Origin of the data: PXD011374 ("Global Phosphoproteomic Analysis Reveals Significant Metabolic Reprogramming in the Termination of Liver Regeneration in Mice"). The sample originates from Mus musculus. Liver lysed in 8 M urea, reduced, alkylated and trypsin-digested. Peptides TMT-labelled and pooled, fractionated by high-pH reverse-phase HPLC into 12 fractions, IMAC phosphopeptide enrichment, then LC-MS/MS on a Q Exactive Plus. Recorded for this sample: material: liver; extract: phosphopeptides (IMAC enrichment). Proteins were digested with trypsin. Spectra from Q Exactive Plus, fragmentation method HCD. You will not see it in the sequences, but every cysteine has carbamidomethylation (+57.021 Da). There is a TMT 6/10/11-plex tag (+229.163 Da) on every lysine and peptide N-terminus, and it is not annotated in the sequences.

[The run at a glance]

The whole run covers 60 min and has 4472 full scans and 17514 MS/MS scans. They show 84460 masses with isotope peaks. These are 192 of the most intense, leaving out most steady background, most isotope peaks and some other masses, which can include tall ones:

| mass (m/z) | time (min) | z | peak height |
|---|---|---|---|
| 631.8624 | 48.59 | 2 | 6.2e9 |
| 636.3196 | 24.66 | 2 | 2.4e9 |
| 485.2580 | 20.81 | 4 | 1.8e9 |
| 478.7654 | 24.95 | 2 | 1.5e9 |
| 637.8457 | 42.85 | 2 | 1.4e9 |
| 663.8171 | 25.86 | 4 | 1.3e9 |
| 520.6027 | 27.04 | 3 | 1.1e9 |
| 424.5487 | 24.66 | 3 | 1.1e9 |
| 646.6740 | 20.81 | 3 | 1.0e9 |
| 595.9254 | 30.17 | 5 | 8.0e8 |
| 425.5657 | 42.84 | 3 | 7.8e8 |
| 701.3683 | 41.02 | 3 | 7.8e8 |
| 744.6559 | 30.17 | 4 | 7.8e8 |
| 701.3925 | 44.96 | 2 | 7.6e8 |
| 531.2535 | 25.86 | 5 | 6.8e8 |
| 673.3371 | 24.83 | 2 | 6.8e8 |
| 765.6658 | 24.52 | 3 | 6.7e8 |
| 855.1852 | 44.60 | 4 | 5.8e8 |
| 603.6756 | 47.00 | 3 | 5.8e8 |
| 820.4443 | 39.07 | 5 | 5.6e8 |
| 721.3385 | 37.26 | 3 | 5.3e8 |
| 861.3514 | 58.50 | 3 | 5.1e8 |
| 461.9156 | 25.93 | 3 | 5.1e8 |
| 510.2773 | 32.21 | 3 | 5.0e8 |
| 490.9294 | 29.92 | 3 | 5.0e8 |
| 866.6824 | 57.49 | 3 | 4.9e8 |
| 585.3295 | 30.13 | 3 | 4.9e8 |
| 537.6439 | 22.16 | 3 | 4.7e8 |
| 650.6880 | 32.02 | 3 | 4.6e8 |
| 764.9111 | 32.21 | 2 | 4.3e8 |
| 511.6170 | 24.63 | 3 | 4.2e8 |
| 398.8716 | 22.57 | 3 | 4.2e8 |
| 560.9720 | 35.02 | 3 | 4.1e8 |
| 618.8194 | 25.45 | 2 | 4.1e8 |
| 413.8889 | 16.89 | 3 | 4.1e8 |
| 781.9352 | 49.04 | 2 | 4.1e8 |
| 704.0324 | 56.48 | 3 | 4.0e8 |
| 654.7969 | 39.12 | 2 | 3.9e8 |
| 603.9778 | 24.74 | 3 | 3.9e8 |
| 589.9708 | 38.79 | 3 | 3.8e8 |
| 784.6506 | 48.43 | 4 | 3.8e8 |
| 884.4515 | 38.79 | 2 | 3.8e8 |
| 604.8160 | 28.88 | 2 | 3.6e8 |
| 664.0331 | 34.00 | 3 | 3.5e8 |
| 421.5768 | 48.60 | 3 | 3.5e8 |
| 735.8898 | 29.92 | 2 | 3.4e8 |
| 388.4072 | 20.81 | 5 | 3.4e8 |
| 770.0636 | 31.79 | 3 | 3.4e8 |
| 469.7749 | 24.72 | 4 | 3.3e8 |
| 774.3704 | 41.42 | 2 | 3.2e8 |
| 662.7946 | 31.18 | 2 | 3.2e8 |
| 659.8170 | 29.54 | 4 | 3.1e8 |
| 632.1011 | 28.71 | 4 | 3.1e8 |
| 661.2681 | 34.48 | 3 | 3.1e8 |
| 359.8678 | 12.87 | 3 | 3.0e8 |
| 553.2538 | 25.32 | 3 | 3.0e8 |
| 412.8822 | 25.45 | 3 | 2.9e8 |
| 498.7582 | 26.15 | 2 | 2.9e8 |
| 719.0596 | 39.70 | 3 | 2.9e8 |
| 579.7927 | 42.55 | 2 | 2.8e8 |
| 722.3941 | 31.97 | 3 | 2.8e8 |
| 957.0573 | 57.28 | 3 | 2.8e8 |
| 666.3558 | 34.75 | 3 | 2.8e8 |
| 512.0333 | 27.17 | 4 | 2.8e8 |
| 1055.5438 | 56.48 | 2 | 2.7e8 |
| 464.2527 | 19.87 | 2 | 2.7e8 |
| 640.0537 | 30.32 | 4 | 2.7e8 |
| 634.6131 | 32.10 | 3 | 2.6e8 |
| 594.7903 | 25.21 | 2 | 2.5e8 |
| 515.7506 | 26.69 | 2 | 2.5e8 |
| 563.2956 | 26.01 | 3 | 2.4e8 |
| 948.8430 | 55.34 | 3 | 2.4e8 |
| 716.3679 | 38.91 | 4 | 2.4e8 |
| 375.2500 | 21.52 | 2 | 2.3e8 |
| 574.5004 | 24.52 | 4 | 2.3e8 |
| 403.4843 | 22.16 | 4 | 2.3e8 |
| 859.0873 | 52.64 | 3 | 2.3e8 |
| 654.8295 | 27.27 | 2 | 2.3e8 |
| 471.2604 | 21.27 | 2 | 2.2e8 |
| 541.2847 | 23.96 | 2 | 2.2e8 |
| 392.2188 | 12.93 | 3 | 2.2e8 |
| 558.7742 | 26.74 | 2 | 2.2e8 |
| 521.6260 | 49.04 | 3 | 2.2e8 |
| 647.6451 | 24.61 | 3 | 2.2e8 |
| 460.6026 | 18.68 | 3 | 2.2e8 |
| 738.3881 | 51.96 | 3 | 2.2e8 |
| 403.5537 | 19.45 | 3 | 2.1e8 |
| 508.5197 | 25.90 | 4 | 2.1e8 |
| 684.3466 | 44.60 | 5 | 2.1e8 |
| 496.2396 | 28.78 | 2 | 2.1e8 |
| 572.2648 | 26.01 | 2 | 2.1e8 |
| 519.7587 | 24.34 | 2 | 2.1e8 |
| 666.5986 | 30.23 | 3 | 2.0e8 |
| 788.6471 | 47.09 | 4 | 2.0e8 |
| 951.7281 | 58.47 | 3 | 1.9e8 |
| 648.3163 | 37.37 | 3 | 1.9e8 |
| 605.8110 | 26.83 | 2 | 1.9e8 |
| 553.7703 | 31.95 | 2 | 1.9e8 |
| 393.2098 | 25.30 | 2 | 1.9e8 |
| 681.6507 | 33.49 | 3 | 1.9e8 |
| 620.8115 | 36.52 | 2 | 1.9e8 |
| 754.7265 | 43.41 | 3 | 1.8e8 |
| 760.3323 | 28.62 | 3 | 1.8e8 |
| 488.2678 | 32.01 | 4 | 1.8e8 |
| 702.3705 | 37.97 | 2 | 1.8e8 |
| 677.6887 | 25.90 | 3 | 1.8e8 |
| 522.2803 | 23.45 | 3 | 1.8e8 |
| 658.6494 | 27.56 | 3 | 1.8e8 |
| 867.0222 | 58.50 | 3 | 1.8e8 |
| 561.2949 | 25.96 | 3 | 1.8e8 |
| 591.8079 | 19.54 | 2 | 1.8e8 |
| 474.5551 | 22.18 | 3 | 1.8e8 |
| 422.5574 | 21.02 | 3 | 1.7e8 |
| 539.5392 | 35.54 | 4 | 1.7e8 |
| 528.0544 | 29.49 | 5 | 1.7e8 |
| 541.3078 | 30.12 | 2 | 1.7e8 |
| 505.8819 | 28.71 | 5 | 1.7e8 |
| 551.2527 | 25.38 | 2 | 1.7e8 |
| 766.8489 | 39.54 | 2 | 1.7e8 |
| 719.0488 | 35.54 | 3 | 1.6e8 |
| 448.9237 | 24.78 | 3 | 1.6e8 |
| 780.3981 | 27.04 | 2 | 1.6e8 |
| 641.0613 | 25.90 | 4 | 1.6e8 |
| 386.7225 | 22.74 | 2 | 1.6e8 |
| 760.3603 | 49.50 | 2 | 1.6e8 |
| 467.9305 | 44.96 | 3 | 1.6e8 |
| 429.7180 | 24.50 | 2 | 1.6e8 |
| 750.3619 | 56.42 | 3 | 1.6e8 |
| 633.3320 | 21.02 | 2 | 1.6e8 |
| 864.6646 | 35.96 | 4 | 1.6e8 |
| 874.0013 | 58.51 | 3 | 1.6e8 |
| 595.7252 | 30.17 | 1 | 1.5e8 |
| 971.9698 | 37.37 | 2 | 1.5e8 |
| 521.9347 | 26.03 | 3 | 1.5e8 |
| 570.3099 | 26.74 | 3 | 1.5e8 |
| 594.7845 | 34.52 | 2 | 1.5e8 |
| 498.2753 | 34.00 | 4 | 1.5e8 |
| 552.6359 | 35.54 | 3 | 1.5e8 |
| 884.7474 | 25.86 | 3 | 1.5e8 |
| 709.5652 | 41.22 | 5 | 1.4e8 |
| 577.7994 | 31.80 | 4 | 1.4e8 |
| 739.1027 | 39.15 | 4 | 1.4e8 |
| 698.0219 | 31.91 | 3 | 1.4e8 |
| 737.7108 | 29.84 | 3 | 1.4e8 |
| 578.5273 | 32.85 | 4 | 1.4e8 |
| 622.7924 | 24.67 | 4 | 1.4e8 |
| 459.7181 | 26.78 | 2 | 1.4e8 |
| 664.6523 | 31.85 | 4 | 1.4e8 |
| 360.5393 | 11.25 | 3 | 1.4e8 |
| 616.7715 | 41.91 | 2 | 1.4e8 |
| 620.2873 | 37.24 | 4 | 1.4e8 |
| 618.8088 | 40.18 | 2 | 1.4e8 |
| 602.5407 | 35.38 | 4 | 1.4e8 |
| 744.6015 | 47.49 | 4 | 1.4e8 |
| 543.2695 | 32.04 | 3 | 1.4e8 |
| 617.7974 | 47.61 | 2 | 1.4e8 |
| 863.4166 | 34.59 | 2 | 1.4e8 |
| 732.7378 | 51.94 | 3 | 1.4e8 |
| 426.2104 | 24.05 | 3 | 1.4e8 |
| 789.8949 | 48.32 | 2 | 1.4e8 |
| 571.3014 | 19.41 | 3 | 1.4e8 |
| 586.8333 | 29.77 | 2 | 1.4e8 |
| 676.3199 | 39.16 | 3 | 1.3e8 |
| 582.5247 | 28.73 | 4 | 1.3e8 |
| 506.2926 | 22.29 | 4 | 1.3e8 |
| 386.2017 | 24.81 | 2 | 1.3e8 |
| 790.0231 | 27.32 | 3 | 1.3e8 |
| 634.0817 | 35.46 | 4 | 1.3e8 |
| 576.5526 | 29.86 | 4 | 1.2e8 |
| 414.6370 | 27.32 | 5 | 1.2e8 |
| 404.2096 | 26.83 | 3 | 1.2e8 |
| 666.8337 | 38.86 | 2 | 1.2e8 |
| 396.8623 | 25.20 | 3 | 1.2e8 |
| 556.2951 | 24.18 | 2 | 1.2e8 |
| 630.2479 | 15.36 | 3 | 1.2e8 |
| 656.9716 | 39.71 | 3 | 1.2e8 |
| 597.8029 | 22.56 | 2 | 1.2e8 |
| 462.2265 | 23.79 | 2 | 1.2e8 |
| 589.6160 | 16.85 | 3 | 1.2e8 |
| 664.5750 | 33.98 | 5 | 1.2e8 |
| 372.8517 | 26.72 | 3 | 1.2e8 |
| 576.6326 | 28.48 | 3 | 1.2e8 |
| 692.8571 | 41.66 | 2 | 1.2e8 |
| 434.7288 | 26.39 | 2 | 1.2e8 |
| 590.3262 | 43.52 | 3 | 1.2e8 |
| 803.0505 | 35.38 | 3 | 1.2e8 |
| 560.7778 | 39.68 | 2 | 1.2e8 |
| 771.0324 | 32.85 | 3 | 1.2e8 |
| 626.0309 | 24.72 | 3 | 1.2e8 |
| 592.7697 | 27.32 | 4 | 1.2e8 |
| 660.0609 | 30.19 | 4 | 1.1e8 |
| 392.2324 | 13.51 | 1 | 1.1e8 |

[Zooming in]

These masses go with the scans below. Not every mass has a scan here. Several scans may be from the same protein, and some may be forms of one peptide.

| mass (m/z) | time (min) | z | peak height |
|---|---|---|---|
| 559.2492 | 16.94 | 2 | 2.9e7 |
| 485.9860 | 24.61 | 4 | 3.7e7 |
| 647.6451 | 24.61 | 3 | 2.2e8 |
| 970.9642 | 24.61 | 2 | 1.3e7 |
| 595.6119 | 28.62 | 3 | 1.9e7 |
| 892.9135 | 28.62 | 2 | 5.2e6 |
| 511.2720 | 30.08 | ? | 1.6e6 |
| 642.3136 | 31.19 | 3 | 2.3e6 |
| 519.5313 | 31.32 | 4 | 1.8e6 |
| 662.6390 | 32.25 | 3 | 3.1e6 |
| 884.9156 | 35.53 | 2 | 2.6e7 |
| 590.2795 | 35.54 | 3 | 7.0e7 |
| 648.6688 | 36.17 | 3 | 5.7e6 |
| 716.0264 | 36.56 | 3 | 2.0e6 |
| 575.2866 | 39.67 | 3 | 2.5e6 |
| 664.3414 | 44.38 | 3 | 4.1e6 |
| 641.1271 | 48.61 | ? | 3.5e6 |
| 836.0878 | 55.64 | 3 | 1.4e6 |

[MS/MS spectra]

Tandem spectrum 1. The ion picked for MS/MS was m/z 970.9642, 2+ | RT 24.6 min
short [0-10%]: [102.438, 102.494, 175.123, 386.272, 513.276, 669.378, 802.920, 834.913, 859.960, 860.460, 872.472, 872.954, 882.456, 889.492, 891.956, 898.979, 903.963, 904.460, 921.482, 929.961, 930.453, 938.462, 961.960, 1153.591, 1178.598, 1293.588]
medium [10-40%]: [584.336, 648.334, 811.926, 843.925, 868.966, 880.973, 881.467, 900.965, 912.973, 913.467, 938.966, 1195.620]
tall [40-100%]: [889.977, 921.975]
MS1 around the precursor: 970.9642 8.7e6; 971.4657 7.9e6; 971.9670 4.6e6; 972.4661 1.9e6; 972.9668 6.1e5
Assignment: RM(+15.99)DSIAGS(+79.97)ERPGPSR 0.70; or RM(+15.99)DS(+79.97)IAGSERPGPSR 0.15
From: 17S U2 SnRNP complex component HTATSF1 (Htatsf1, Q8BGC0)
Interpreted peaks under the best match: 513.276 -> y5 | 669.378 -> y6 | 1293.588 -> y12 | 386.272 -> b1 | 648.334 -> b3 | 1195.620 -> y12-H3PO4 | 584.336 -> b3-CH4SO | 834.913 -> b14-H3PO4²⁺ | 921.975 -> precursor-H3PO4²⁺ | 938.966 -> precursor-CH4SO²⁺ | 961.960 -> precursor-H2O²⁺

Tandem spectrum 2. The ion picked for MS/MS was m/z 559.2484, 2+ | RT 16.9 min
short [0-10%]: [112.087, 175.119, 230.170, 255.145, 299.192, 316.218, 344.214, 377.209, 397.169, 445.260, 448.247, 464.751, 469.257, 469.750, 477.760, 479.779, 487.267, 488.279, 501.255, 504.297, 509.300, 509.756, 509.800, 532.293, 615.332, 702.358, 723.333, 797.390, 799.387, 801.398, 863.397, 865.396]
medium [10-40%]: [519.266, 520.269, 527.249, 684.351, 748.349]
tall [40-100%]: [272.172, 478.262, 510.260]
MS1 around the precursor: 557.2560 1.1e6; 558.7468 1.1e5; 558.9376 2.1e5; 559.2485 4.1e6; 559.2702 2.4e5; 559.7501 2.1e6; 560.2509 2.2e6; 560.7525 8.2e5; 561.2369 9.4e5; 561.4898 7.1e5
Assignment: NTSM(+15.99)S(+79.97)PR 0.98
From: Ubiquitin-conjugating enzyme E2 J1 (Ube2j1, Q9JJZ4)
Interpreted peaks: 175.119 -> y1 | 272.172 -> y2 | 344.214 -> b1 | 445.260 -> b2 | 532.293 -> b3 | 255.145 -> y2-NH3 | 615.332 -> b4-CH4SO | 748.349 -> b5-H3PO4 | 316.218 -> a1 | 504.297 -> a3 | 510.260 -> precursor-H3PO4²⁺ | 527.249 -> precursor-CH4SO²⁺ | 112.087 -> immonium R-NH3 | 230.170 -> whole tag

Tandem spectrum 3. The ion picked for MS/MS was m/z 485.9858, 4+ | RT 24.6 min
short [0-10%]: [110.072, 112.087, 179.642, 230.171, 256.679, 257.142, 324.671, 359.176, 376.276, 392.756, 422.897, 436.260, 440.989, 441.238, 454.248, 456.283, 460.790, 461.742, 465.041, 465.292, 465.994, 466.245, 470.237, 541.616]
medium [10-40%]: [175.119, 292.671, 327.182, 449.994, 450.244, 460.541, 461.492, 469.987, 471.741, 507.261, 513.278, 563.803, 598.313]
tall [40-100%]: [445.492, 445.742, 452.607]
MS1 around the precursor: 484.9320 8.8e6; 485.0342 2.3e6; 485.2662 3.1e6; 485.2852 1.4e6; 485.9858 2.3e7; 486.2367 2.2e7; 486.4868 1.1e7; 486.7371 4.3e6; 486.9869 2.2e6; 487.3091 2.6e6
Assignment: RM(+15.99)DS(+79.97)IAGSERPGPSR 0.90
From: 17S U2 SnRNP complex component HTATSF1 (Htatsf1, Q8BGC0)
Interpreted peaks: 175.119 -> y1 | 513.278 -> y5 | 257.142 -> y5²⁺ | 471.741 -> y9²⁺ | 507.261 -> y10²⁺ | 563.803 -> y11²⁺ | 324.671 -> b3²⁺ | 598.313 -> y12-H3PO4²⁺ | 359.176 -> b4-H3PO4²⁺ | 461.492 -> precursor-H3PO4⁴⁺ | 469.987 -> precursor-CH4SO⁴⁺ | 470.237 -> int SERP | 112.087 -> immonium R-NH3 | 230.171 -> whole tag | 461.742 -> precursor-H3PO4⁴⁺ M+1

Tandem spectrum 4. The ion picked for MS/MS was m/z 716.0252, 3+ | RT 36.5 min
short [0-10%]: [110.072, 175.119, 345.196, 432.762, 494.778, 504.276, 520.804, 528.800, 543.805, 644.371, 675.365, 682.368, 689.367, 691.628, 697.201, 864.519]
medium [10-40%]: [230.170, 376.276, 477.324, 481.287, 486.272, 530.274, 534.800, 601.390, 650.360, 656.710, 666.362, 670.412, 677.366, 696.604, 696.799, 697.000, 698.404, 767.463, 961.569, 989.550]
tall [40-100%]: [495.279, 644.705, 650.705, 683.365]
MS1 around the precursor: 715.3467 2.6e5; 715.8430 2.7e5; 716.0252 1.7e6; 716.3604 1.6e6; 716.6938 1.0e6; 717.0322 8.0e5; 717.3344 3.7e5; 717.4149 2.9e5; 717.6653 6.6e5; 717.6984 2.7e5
Assignment: DKMSS(+79.97)PPPS(+79.97)PQK 0.85; or DKMS(+79.97)SPPPS(+79.97)PQK 0.10
From: Fibronectin type-III domain-containing protein 3A (Fndc3a, Q8BX90)
Interpreted peaks under the best match: 376.276 -> y1 | 601.390 -> y3 | 530.274 -> y7²⁺ | 345.196 -> b1 | 670.412 -> y4-H3PO4 | 767.463 -> y5-H3PO4 | 864.519 -> y6-H3PO4 | 432.762 -> y6-H3PO4²⁺ | 961.569 -> y7-H3PO4 | 481.287 -> y7-H3PO4²⁺ | 989.550 -> b5-H3PO4 | 495.279 -> b5-H3PO4²⁺ | 543.805 -> b6-H3PO4²⁺ | 683.365 -> precursor-H3PO4³⁺ | 230.170 -> whole tag

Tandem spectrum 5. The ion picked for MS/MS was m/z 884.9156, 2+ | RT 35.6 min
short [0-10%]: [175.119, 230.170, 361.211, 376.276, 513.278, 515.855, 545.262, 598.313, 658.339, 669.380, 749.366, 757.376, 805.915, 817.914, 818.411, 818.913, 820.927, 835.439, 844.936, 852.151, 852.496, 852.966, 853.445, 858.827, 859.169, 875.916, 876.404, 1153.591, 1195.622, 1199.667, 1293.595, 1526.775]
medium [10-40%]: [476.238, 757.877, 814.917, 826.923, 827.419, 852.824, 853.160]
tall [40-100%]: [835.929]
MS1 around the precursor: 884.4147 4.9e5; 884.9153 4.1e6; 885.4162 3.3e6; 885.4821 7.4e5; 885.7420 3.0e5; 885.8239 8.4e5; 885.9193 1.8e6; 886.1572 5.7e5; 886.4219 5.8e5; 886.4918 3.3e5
Assignment: MDS(+79.97)IAGSERPGPSR 0.85; or MDSIAGS(+79.97)ERPGPSR 0.15
From: 17S U2 SnRNP complex component HTATSF1 (Htatsf1, Q8BGC0)
Interpreted peaks under the best match: 175.119 -> y1 | 513.278 -> y5 | 669.380 -> y6 | 1293.595 -> y12 | 361.211 -> b1 | 476.238 -> b2 | 1195.622 -> y12-H3PO4 | 598.313 -> y12-H3PO4²⁺ | 545.262 -> b3-H3PO4 | 658.339 -> b4-H3PO4 | 835.929 -> precursor-H3PO4²⁺ | 875.916 -> precursor-H2O²⁺ | 876.404 -> precursor-NH3²⁺ | 230.170 -> whole tag

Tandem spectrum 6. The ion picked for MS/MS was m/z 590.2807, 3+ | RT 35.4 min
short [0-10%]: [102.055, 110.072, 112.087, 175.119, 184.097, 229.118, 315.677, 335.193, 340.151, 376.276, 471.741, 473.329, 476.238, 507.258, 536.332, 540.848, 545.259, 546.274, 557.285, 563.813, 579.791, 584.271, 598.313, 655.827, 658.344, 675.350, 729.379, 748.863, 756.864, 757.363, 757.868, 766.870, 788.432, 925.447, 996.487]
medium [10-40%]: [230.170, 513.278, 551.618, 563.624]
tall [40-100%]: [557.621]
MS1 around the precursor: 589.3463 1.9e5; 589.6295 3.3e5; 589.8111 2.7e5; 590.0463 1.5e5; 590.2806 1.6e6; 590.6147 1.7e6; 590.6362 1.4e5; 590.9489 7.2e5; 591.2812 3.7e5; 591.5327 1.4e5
Same neutral mass as scan 5, at another charge and at about the same time. The peaks in common include that scan's b2, y1 and y5.
Assignment: MDS(+79.97)IAGSERPGPSR 0.99
From: 17S U2 SnRNP complex component HTATSF1 (Htatsf1, Q8BGC0)
Interpreted peaks: 175.119 -> y1 | 513.278 -> y5 | 335.193 -> y6²⁺ | 471.741 -> y9²⁺ | 507.258 -> y10²⁺ | 476.238 -> b2 | 925.447 -> y9-NH3 | 996.487 -> y10-NH3 | 598.313 -> y12-H3PO4²⁺ | 655.827 -> y13-H3PO4²⁺ | 545.259 -> b3-H3PO4 | 658.344 -> b4-H3PO4 | 729.379 -> b5-H3PO4 | 579.791 -> b9-H3PO4²⁺ | 557.621 -> precursor-H3PO4³⁺ | 584.271 -> precursor-H2O³⁺ | 102.055 -> immonium E | 112.087 -> immonium R-NH3 | 230.170 -> whole tag

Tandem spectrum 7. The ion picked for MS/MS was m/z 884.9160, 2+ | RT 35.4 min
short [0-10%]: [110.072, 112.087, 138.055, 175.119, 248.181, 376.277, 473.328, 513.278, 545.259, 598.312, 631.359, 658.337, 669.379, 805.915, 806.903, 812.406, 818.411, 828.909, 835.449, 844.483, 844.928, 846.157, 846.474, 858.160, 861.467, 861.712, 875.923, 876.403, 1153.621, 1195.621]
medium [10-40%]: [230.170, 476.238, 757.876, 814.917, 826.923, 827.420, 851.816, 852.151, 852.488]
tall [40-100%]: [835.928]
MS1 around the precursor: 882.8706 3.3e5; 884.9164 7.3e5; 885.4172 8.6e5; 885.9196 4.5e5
The same precursor as scan 5 and at about the same time. The peaks in common include scan 5's b2, y1, y5 and y6.
Assignment: MDS(+79.97)IAGSERPGPSR 0.75; or MDSIAGS(+79.97)ERPGPSR 0.15
From: 17S U2 SnRNP complex component HTATSF1 (Htatsf1, Q8BGC0)
Interpreted peaks under the best match: 175.119 -> y1 | 513.278 -> y5 | 669.379 -> y6 | 476.238 -> b2 | 1195.621 -> y12-H3PO4 | 598.312 -> y12-H3PO4²⁺ | 545.259 -> b3-H3PO4 | 658.337 -> b4-H3PO4 | 835.928 -> precursor-H3PO4²⁺ | 875.923 -> precursor-H2O²⁺ | 876.403 -> precursor-NH3²⁺ | 112.087 -> immonium R-NH3 | 230.170 -> whole tag

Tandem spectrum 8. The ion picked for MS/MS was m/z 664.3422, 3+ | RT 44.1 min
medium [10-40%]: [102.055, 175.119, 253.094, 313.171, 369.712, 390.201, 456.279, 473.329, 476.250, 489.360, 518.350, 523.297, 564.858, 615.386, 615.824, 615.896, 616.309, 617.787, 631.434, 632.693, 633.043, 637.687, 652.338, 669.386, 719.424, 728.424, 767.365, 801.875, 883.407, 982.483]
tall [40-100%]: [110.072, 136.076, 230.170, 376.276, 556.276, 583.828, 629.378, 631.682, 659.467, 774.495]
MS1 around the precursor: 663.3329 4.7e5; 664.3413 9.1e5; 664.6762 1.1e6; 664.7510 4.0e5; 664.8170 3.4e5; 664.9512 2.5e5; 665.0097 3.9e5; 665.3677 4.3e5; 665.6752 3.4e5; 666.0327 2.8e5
Assignment: CPSPIS(+79.97)EHN(+0.98)GLIK 0.80
From: Fibronectin type-III domain-containing protein 3A (Fndc3a, Q8BX90), if the peptide is right
Interpreted peaks: 376.276 -> y1 | 489.360 -> y2 | 659.467 -> y4 | 774.495 -> y5 | 456.279 -> y6²⁺ | 390.201 -> b1 | 556.276 -> b3-H2O | 982.483 -> b7-H3PO4 | 617.787 -> b9-H3PO4²⁺ | 631.682 -> precursor-H3PO4³⁺ | 253.094 -> int HN(+0.98) | 102.055 -> immonium E | 110.072 -> immonium H | 230.170 -> whole tag

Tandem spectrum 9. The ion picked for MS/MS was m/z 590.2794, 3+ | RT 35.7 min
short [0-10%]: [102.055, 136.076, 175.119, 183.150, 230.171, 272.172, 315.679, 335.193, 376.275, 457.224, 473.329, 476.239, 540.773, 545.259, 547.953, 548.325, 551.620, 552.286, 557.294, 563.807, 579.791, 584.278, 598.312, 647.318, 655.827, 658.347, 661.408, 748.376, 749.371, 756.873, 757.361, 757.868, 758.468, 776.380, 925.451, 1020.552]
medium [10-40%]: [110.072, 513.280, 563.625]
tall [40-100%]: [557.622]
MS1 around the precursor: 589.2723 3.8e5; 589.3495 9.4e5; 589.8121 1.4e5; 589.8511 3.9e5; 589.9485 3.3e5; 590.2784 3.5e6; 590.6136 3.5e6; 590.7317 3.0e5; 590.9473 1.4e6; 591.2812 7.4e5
Same neutral mass as scan 5, in a different charge state and at about the same time. Recurring here: that scan's b2, y1 and y5.
Assignment: MDS(+79.97)IAGSERPGPSR 0.99
From: 17S U2 SnRNP complex component HTATSF1 (Htatsf1, Q8BGC0)
Interpreted peaks: 175.119 -> y1 | 513.280 -> y5 | 335.193 -> y6²⁺ | 563.807 -> y11²⁺ | 476.239 -> b2 | 925.451 -> y9-NH3 | 598.312 -> y12-H3PO4²⁺ | 655.827 -> y13-H3PO4²⁺ | 545.259 -> b3-H3PO4 | 658.347 -> b4-H3PO4 | 579.791 -> b9-H3PO4²⁺ | 557.622 -> precursor-H3PO4³⁺ | 584.278 -> precursor-H2O³⁺ | 102.055 -> immonium E | 230.171 -> whole tag

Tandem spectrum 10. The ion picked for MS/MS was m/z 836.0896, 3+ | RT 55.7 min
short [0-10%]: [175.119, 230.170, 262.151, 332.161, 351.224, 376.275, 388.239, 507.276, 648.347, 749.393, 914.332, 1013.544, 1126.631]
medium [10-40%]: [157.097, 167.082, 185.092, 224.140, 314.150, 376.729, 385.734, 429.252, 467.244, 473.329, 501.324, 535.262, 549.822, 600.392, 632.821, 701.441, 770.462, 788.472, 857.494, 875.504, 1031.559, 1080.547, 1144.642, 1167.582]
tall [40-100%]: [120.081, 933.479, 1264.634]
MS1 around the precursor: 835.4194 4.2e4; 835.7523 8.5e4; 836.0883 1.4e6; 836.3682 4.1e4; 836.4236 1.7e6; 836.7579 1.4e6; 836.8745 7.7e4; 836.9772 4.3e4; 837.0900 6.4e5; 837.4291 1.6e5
Assignment: SALVTSSSS(+79.97)LPSFPSTLSWSR 0.55; or SALVTSSS(+79.97)SLPSFPSTLSWSR 0.35; or SALVTSS(+79.97)SSLPSFPSTLSWSR 0.05
From: ARF GTPase-activating protein GIT2 (Git2, Q9JLQ2)
Interpreted peaks under the best match: 175.119 -> y1 | 262.151 -> y2 | 535.262 -> y4 | 648.347 -> y5 | 749.393 -> y6 | 933.479 -> y8 | 467.244 -> y8²⁺ | 1080.547 -> y9 | 1167.582 -> y10 | 1264.634 -> y11 | 632.821 -> y11²⁺ | 388.239 -> b2 | 501.324 -> b3 | 600.392 -> b4 | 701.441 -> b5 | 788.472 -> b6 | 875.504 -> b7 | 770.462 -> b6-H2O | 857.494 -> b7-H2O | 1031.559 -> b9-H3PO4 | 1144.642 -> b10-H3PO4 | 473.329 -> a3 | 157.097 -> int PS-CO | 167.082 -> int PS-H2O | 185.092 -> int PS | 314.150 -> int PSF-H2O | 332.161 -> int PSF | 120.081 -> immonium F | 230.170 -> whole tag

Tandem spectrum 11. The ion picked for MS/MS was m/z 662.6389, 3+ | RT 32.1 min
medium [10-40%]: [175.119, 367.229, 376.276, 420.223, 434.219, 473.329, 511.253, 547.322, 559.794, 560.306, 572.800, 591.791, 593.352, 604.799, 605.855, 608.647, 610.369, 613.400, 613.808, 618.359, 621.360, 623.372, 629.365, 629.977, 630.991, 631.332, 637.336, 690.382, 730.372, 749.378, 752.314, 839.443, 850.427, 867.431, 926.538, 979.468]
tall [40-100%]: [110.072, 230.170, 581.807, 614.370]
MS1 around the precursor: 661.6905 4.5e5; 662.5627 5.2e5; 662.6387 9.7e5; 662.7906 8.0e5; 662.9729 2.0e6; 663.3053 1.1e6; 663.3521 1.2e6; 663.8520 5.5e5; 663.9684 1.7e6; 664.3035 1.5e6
Assignment: HFSEHPSM(+15.99)S(+79.97)NMK 0.80; or HFSEHPS(+79.97)M(+15.99)SNMK 0.20
From: 17S U2 SnRNP complex component HTATSF1 (Htatsf1, Q8BGC0)
Interpreted peaks under the best match: 376.276 -> y1 | 621.360 -> y3 | 367.229 -> b1 | 730.372 -> b4 | 867.431 -> b5 | 434.219 -> b5²⁺ | 690.382 -> y4-H3PO4 | 511.253 -> y7-H3PO4²⁺ | 629.977 -> precursor-H3PO4³⁺ | 110.072 -> immonium H | 230.170 -> whole tag

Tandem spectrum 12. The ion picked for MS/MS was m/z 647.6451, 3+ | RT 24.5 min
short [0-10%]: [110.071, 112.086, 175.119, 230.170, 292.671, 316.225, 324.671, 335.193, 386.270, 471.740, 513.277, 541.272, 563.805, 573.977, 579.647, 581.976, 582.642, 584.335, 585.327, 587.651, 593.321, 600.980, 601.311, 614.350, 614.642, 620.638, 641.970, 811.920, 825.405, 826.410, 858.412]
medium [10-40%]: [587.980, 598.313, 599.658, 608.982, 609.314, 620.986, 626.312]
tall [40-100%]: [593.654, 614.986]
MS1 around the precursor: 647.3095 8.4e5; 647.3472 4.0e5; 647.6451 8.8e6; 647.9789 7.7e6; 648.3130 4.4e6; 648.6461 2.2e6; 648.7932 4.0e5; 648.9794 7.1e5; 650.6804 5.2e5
The same neutral mass as scan 3, at another charge and at about the same time. The peaks in common include that scan's b3²⁺, y1, y5, y9²⁺ and y11²⁺.
Assignment: RM(+15.99)DS(+79.97)IAGSERPGPSR 0.90; or RM(+15.99)DSIAGS(+79.97)ERPGPSR 0.05
From: 17S U2 SnRNP complex component HTATSF1 (Htatsf1, Q8BGC0)
Interpreted peaks under the best match: 175.119 -> y1 | 513.277 -> y5 | 335.193 -> y6²⁺ | 471.740 -> y9²⁺ | 563.805 -> y11²⁺ | 386.270 -> b1 | 324.671 -> b3²⁺ | 598.313 -> y12-H3PO4²⁺ | 584.335 -> b3-CH4SO | 614.986 -> precursor-H3PO4³⁺ | 626.312 -> precursor-CH4SO³⁺ | 641.970 -> precursor-NH3³⁺ | 112.086 -> immonium R-NH3 | 230.170 -> whole tag

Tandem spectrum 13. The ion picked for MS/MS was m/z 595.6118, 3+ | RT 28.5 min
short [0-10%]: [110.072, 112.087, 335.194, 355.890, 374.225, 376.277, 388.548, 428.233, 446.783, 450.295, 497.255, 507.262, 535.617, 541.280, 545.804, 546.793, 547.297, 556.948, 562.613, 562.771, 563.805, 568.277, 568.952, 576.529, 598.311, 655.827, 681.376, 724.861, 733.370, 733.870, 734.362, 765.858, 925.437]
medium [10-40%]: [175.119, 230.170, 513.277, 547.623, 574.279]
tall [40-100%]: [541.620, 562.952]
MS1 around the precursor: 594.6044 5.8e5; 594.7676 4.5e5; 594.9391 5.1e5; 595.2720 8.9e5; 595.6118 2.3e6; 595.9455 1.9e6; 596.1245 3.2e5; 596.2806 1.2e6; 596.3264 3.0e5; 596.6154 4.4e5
Relative to scan 6, the neutral mass is about 15.99 Da heavier. The peaks in common include scan 6's y1, y5, y6²⁺ and y10²⁺.
Assignment: M(+15.99)DS(+79.97)IAGSERPGPSR 0.98
From: 17S U2 SnRNP complex component HTATSF1 (Htatsf1, Q8BGC0)
Interpreted peaks: 175.119 -> y1 | 513.277 -> y5 | 335.194 -> y6²⁺ | 507.262 -> y10²⁺ | 563.805 -> y11²⁺ | 925.437 -> y9-NH3 | 598.311 -> y12-H3PO4²⁺ | 655.827 -> y13-H3PO4²⁺ | 428.233 -> b2-CH4SO | 562.952 -> precursor-H3PO4³⁺ | 574.279 -> precursor-CH4SO³⁺ | 112.087 -> immonium R-NH3 | 230.170 -> whole tag

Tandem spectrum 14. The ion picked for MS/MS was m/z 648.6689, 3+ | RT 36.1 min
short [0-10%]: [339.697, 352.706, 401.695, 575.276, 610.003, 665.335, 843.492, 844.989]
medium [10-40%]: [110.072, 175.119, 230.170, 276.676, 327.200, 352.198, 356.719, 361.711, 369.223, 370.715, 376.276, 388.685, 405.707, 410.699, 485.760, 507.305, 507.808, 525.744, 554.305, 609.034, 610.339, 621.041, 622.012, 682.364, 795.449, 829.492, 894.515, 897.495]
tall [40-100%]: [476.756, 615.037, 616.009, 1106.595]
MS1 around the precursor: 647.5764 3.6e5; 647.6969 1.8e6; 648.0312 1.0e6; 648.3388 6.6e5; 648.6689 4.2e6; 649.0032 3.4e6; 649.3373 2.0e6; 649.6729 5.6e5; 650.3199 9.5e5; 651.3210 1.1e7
Assignment: RPS(+79.97)TSPDVLQGQPPR 0.90; or RPSTS(+79.97)PDVLQGQPPR 0.05
From: Ubiquitin-conjugating enzyme E2 J1 (Ube2j1, Q9JJZ4)
Interpreted peaks under the best match: 175.119 -> y1 | 369.223 -> y3 | 554.305 -> y5 | 682.364 -> y6 | 795.449 -> y7 | 894.515 -> y8 | 1106.595 -> y10 | 525.744 -> b7²⁺ | 575.276 -> b8²⁺ | 352.198 -> y3-NH3 | 665.335 -> y6-NH3 | 276.676 -> b3-H3PO4²⁺ | 327.200 -> b4-H3PO4²⁺ | 370.715 -> b5-H3PO4²⁺ | 410.699 -> b5-H2O²⁺ | 476.756 -> b7-H3PO4²⁺ | 616.009 -> precursor-H3PO4³⁺ | 230.170 -> whole tag

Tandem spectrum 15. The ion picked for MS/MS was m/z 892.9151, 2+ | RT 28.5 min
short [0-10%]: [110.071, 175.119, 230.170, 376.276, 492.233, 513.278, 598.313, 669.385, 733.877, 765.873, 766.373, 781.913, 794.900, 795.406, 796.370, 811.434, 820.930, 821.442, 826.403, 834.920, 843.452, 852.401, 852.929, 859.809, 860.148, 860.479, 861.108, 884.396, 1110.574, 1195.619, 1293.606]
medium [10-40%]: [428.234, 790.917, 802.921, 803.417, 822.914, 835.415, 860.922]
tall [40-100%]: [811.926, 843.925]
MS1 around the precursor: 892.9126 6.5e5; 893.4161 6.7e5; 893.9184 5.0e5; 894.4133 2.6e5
Against scan 6, the neutral mass is about 16.00 Da heavier. The peaks in common include scan 6's y1 and y5. Shifted by that mass: scan 6's b2 to 492.233.
Assignment: M(+15.99)DSIAGS(+79.97)ERPGPSR 0.55; or M(+15.99)DS(+79.97)IAGSERPGPSR 0.35
From: 17S U2 SnRNP complex component HTATSF1 (Htatsf1, Q8BGC0)
Interpreted peaks under the best match: 175.119 -> y1 | 513.278 -> y5 | 669.385 -> y6 | 1293.606 -> y12 | 492.233 -> b2 | 1195.619 -> y12-H3PO4 | 598.313 -> y12-H3PO4²⁺ | 428.234 -> b2-CH4SO | 843.925 -> precursor-H3PO4²⁺ | 884.396 -> precursor-NH3²⁺ | 230.170 -> whole tag

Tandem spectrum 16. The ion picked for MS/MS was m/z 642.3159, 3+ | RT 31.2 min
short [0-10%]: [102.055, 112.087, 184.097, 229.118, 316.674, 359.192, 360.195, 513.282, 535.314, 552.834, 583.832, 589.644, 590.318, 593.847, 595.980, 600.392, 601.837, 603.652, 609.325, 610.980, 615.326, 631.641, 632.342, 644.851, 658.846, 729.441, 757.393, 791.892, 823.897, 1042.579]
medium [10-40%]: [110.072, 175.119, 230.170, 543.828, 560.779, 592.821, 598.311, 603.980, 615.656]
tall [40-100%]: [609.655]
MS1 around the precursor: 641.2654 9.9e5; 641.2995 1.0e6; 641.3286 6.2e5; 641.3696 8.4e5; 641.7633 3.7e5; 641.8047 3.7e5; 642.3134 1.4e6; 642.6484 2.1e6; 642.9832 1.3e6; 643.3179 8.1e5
Compared with scan 12, the neutral mass is about 15.99 Da lighter. Shared peaks include that scan's y1 and y5. Moved by the same mass, divided by the ion's charge: that scan's b3²⁺ to 316.674.
Assignment: RMDSIAGS(+79.97)ERPGPSR 0.55; or RMDS(+79.97)IAGSERPGPSR 0.25; or RMDSIAGSERPGPS(+79.97)R 0.10
From: 17S U2 SnRNP complex component HTATSF1 (Htatsf1, Q8BGC0)
Interpreted peaks under the best match: 175.119 -> y1 | 513.282 -> y5 | 632.342 -> b3 | 316.674 -> b3²⁺ | 360.195 -> b4²⁺ | 598.311 -> y12-H3PO4²⁺ | 823.897 -> b13-NH3²⁺ | 609.655 -> precursor-H3PO4³⁺ | 102.055 -> immonium E | 112.087 -> immonium R-NH3 | 230.170 -> whole tag

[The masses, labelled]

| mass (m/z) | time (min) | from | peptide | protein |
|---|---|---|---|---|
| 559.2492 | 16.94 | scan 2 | NTSM(+15.99)S(+79.97)PR | Ube2j1 |
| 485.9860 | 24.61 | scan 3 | RM(+15.99)DS(+79.97)IAGSERPGPSR | Htatsf1 |
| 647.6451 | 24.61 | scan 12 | RM(+15.99)DS(+79.97)IAGSERPGPSR (site uncertain) | Htatsf1 |
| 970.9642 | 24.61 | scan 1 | RM(+15.99)DSIAGS(+79.97)ERPGPSR (site uncertain) | Htatsf1 |
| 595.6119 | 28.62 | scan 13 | M(+15.99)DS(+79.97)IAGSERPGPSR | Htatsf1 |
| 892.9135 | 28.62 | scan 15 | M(+15.99)DSIAGS(+79.97)ERPGPSR (site uncertain) | Htatsf1 |
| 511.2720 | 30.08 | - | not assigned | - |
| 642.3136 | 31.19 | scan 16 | RMDSIAGS(+79.97)ERPGPSR (site uncertain) | Htatsf1 |
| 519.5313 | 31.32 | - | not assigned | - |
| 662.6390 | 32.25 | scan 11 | HFSEHPSM(+15.99)S(+79.97)NMK (site uncertain) | Htatsf1 |
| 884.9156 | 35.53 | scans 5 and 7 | MDS(+79.97)IAGSERPGPSR (site uncertain) | Htatsf1 |
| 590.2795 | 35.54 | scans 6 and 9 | MDS(+79.97)IAGSERPGPSR | Htatsf1 |
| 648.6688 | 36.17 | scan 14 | RPS(+79.97)TSPDVLQGQPPR (site uncertain) | Ube2j1 |
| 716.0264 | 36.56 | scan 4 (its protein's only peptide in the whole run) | DKMSS(+79.97)PPPS(+79.97)PQK (site uncertain) | Fndc3a (rests on one peptide) |
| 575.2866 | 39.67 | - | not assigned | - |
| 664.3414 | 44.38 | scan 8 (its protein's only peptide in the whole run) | CPSPIS(+79.97)EHN(+0.98)GLIK (uncertain) | Fndc3a, if the peptide is right (rests on one peptide) |
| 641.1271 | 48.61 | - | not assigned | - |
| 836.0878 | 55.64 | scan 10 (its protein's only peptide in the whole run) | SALVTSSSS(+79.97)LPSFPSTLSWSR (site uncertain) | Git2 (rests on one peptide) |

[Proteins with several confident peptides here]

- Scans 1, 3, 5, 6, 7, 9, 11, 12, 13, 15 and 16: 3 peptides of 17S U2 SnRNP complex component HTATSF1 (Htatsf1, Q8BGC0). These scans cover residues 385-399 and 402-413 of its 757 residues.
- Scans 2 and 14: 2 peptides of Ubiquitin-conjugating enzyme E2 J1 (Ube2j1, Q9JJZ4). These scans cover residues 247-253 and 264-278 of its 318 residues.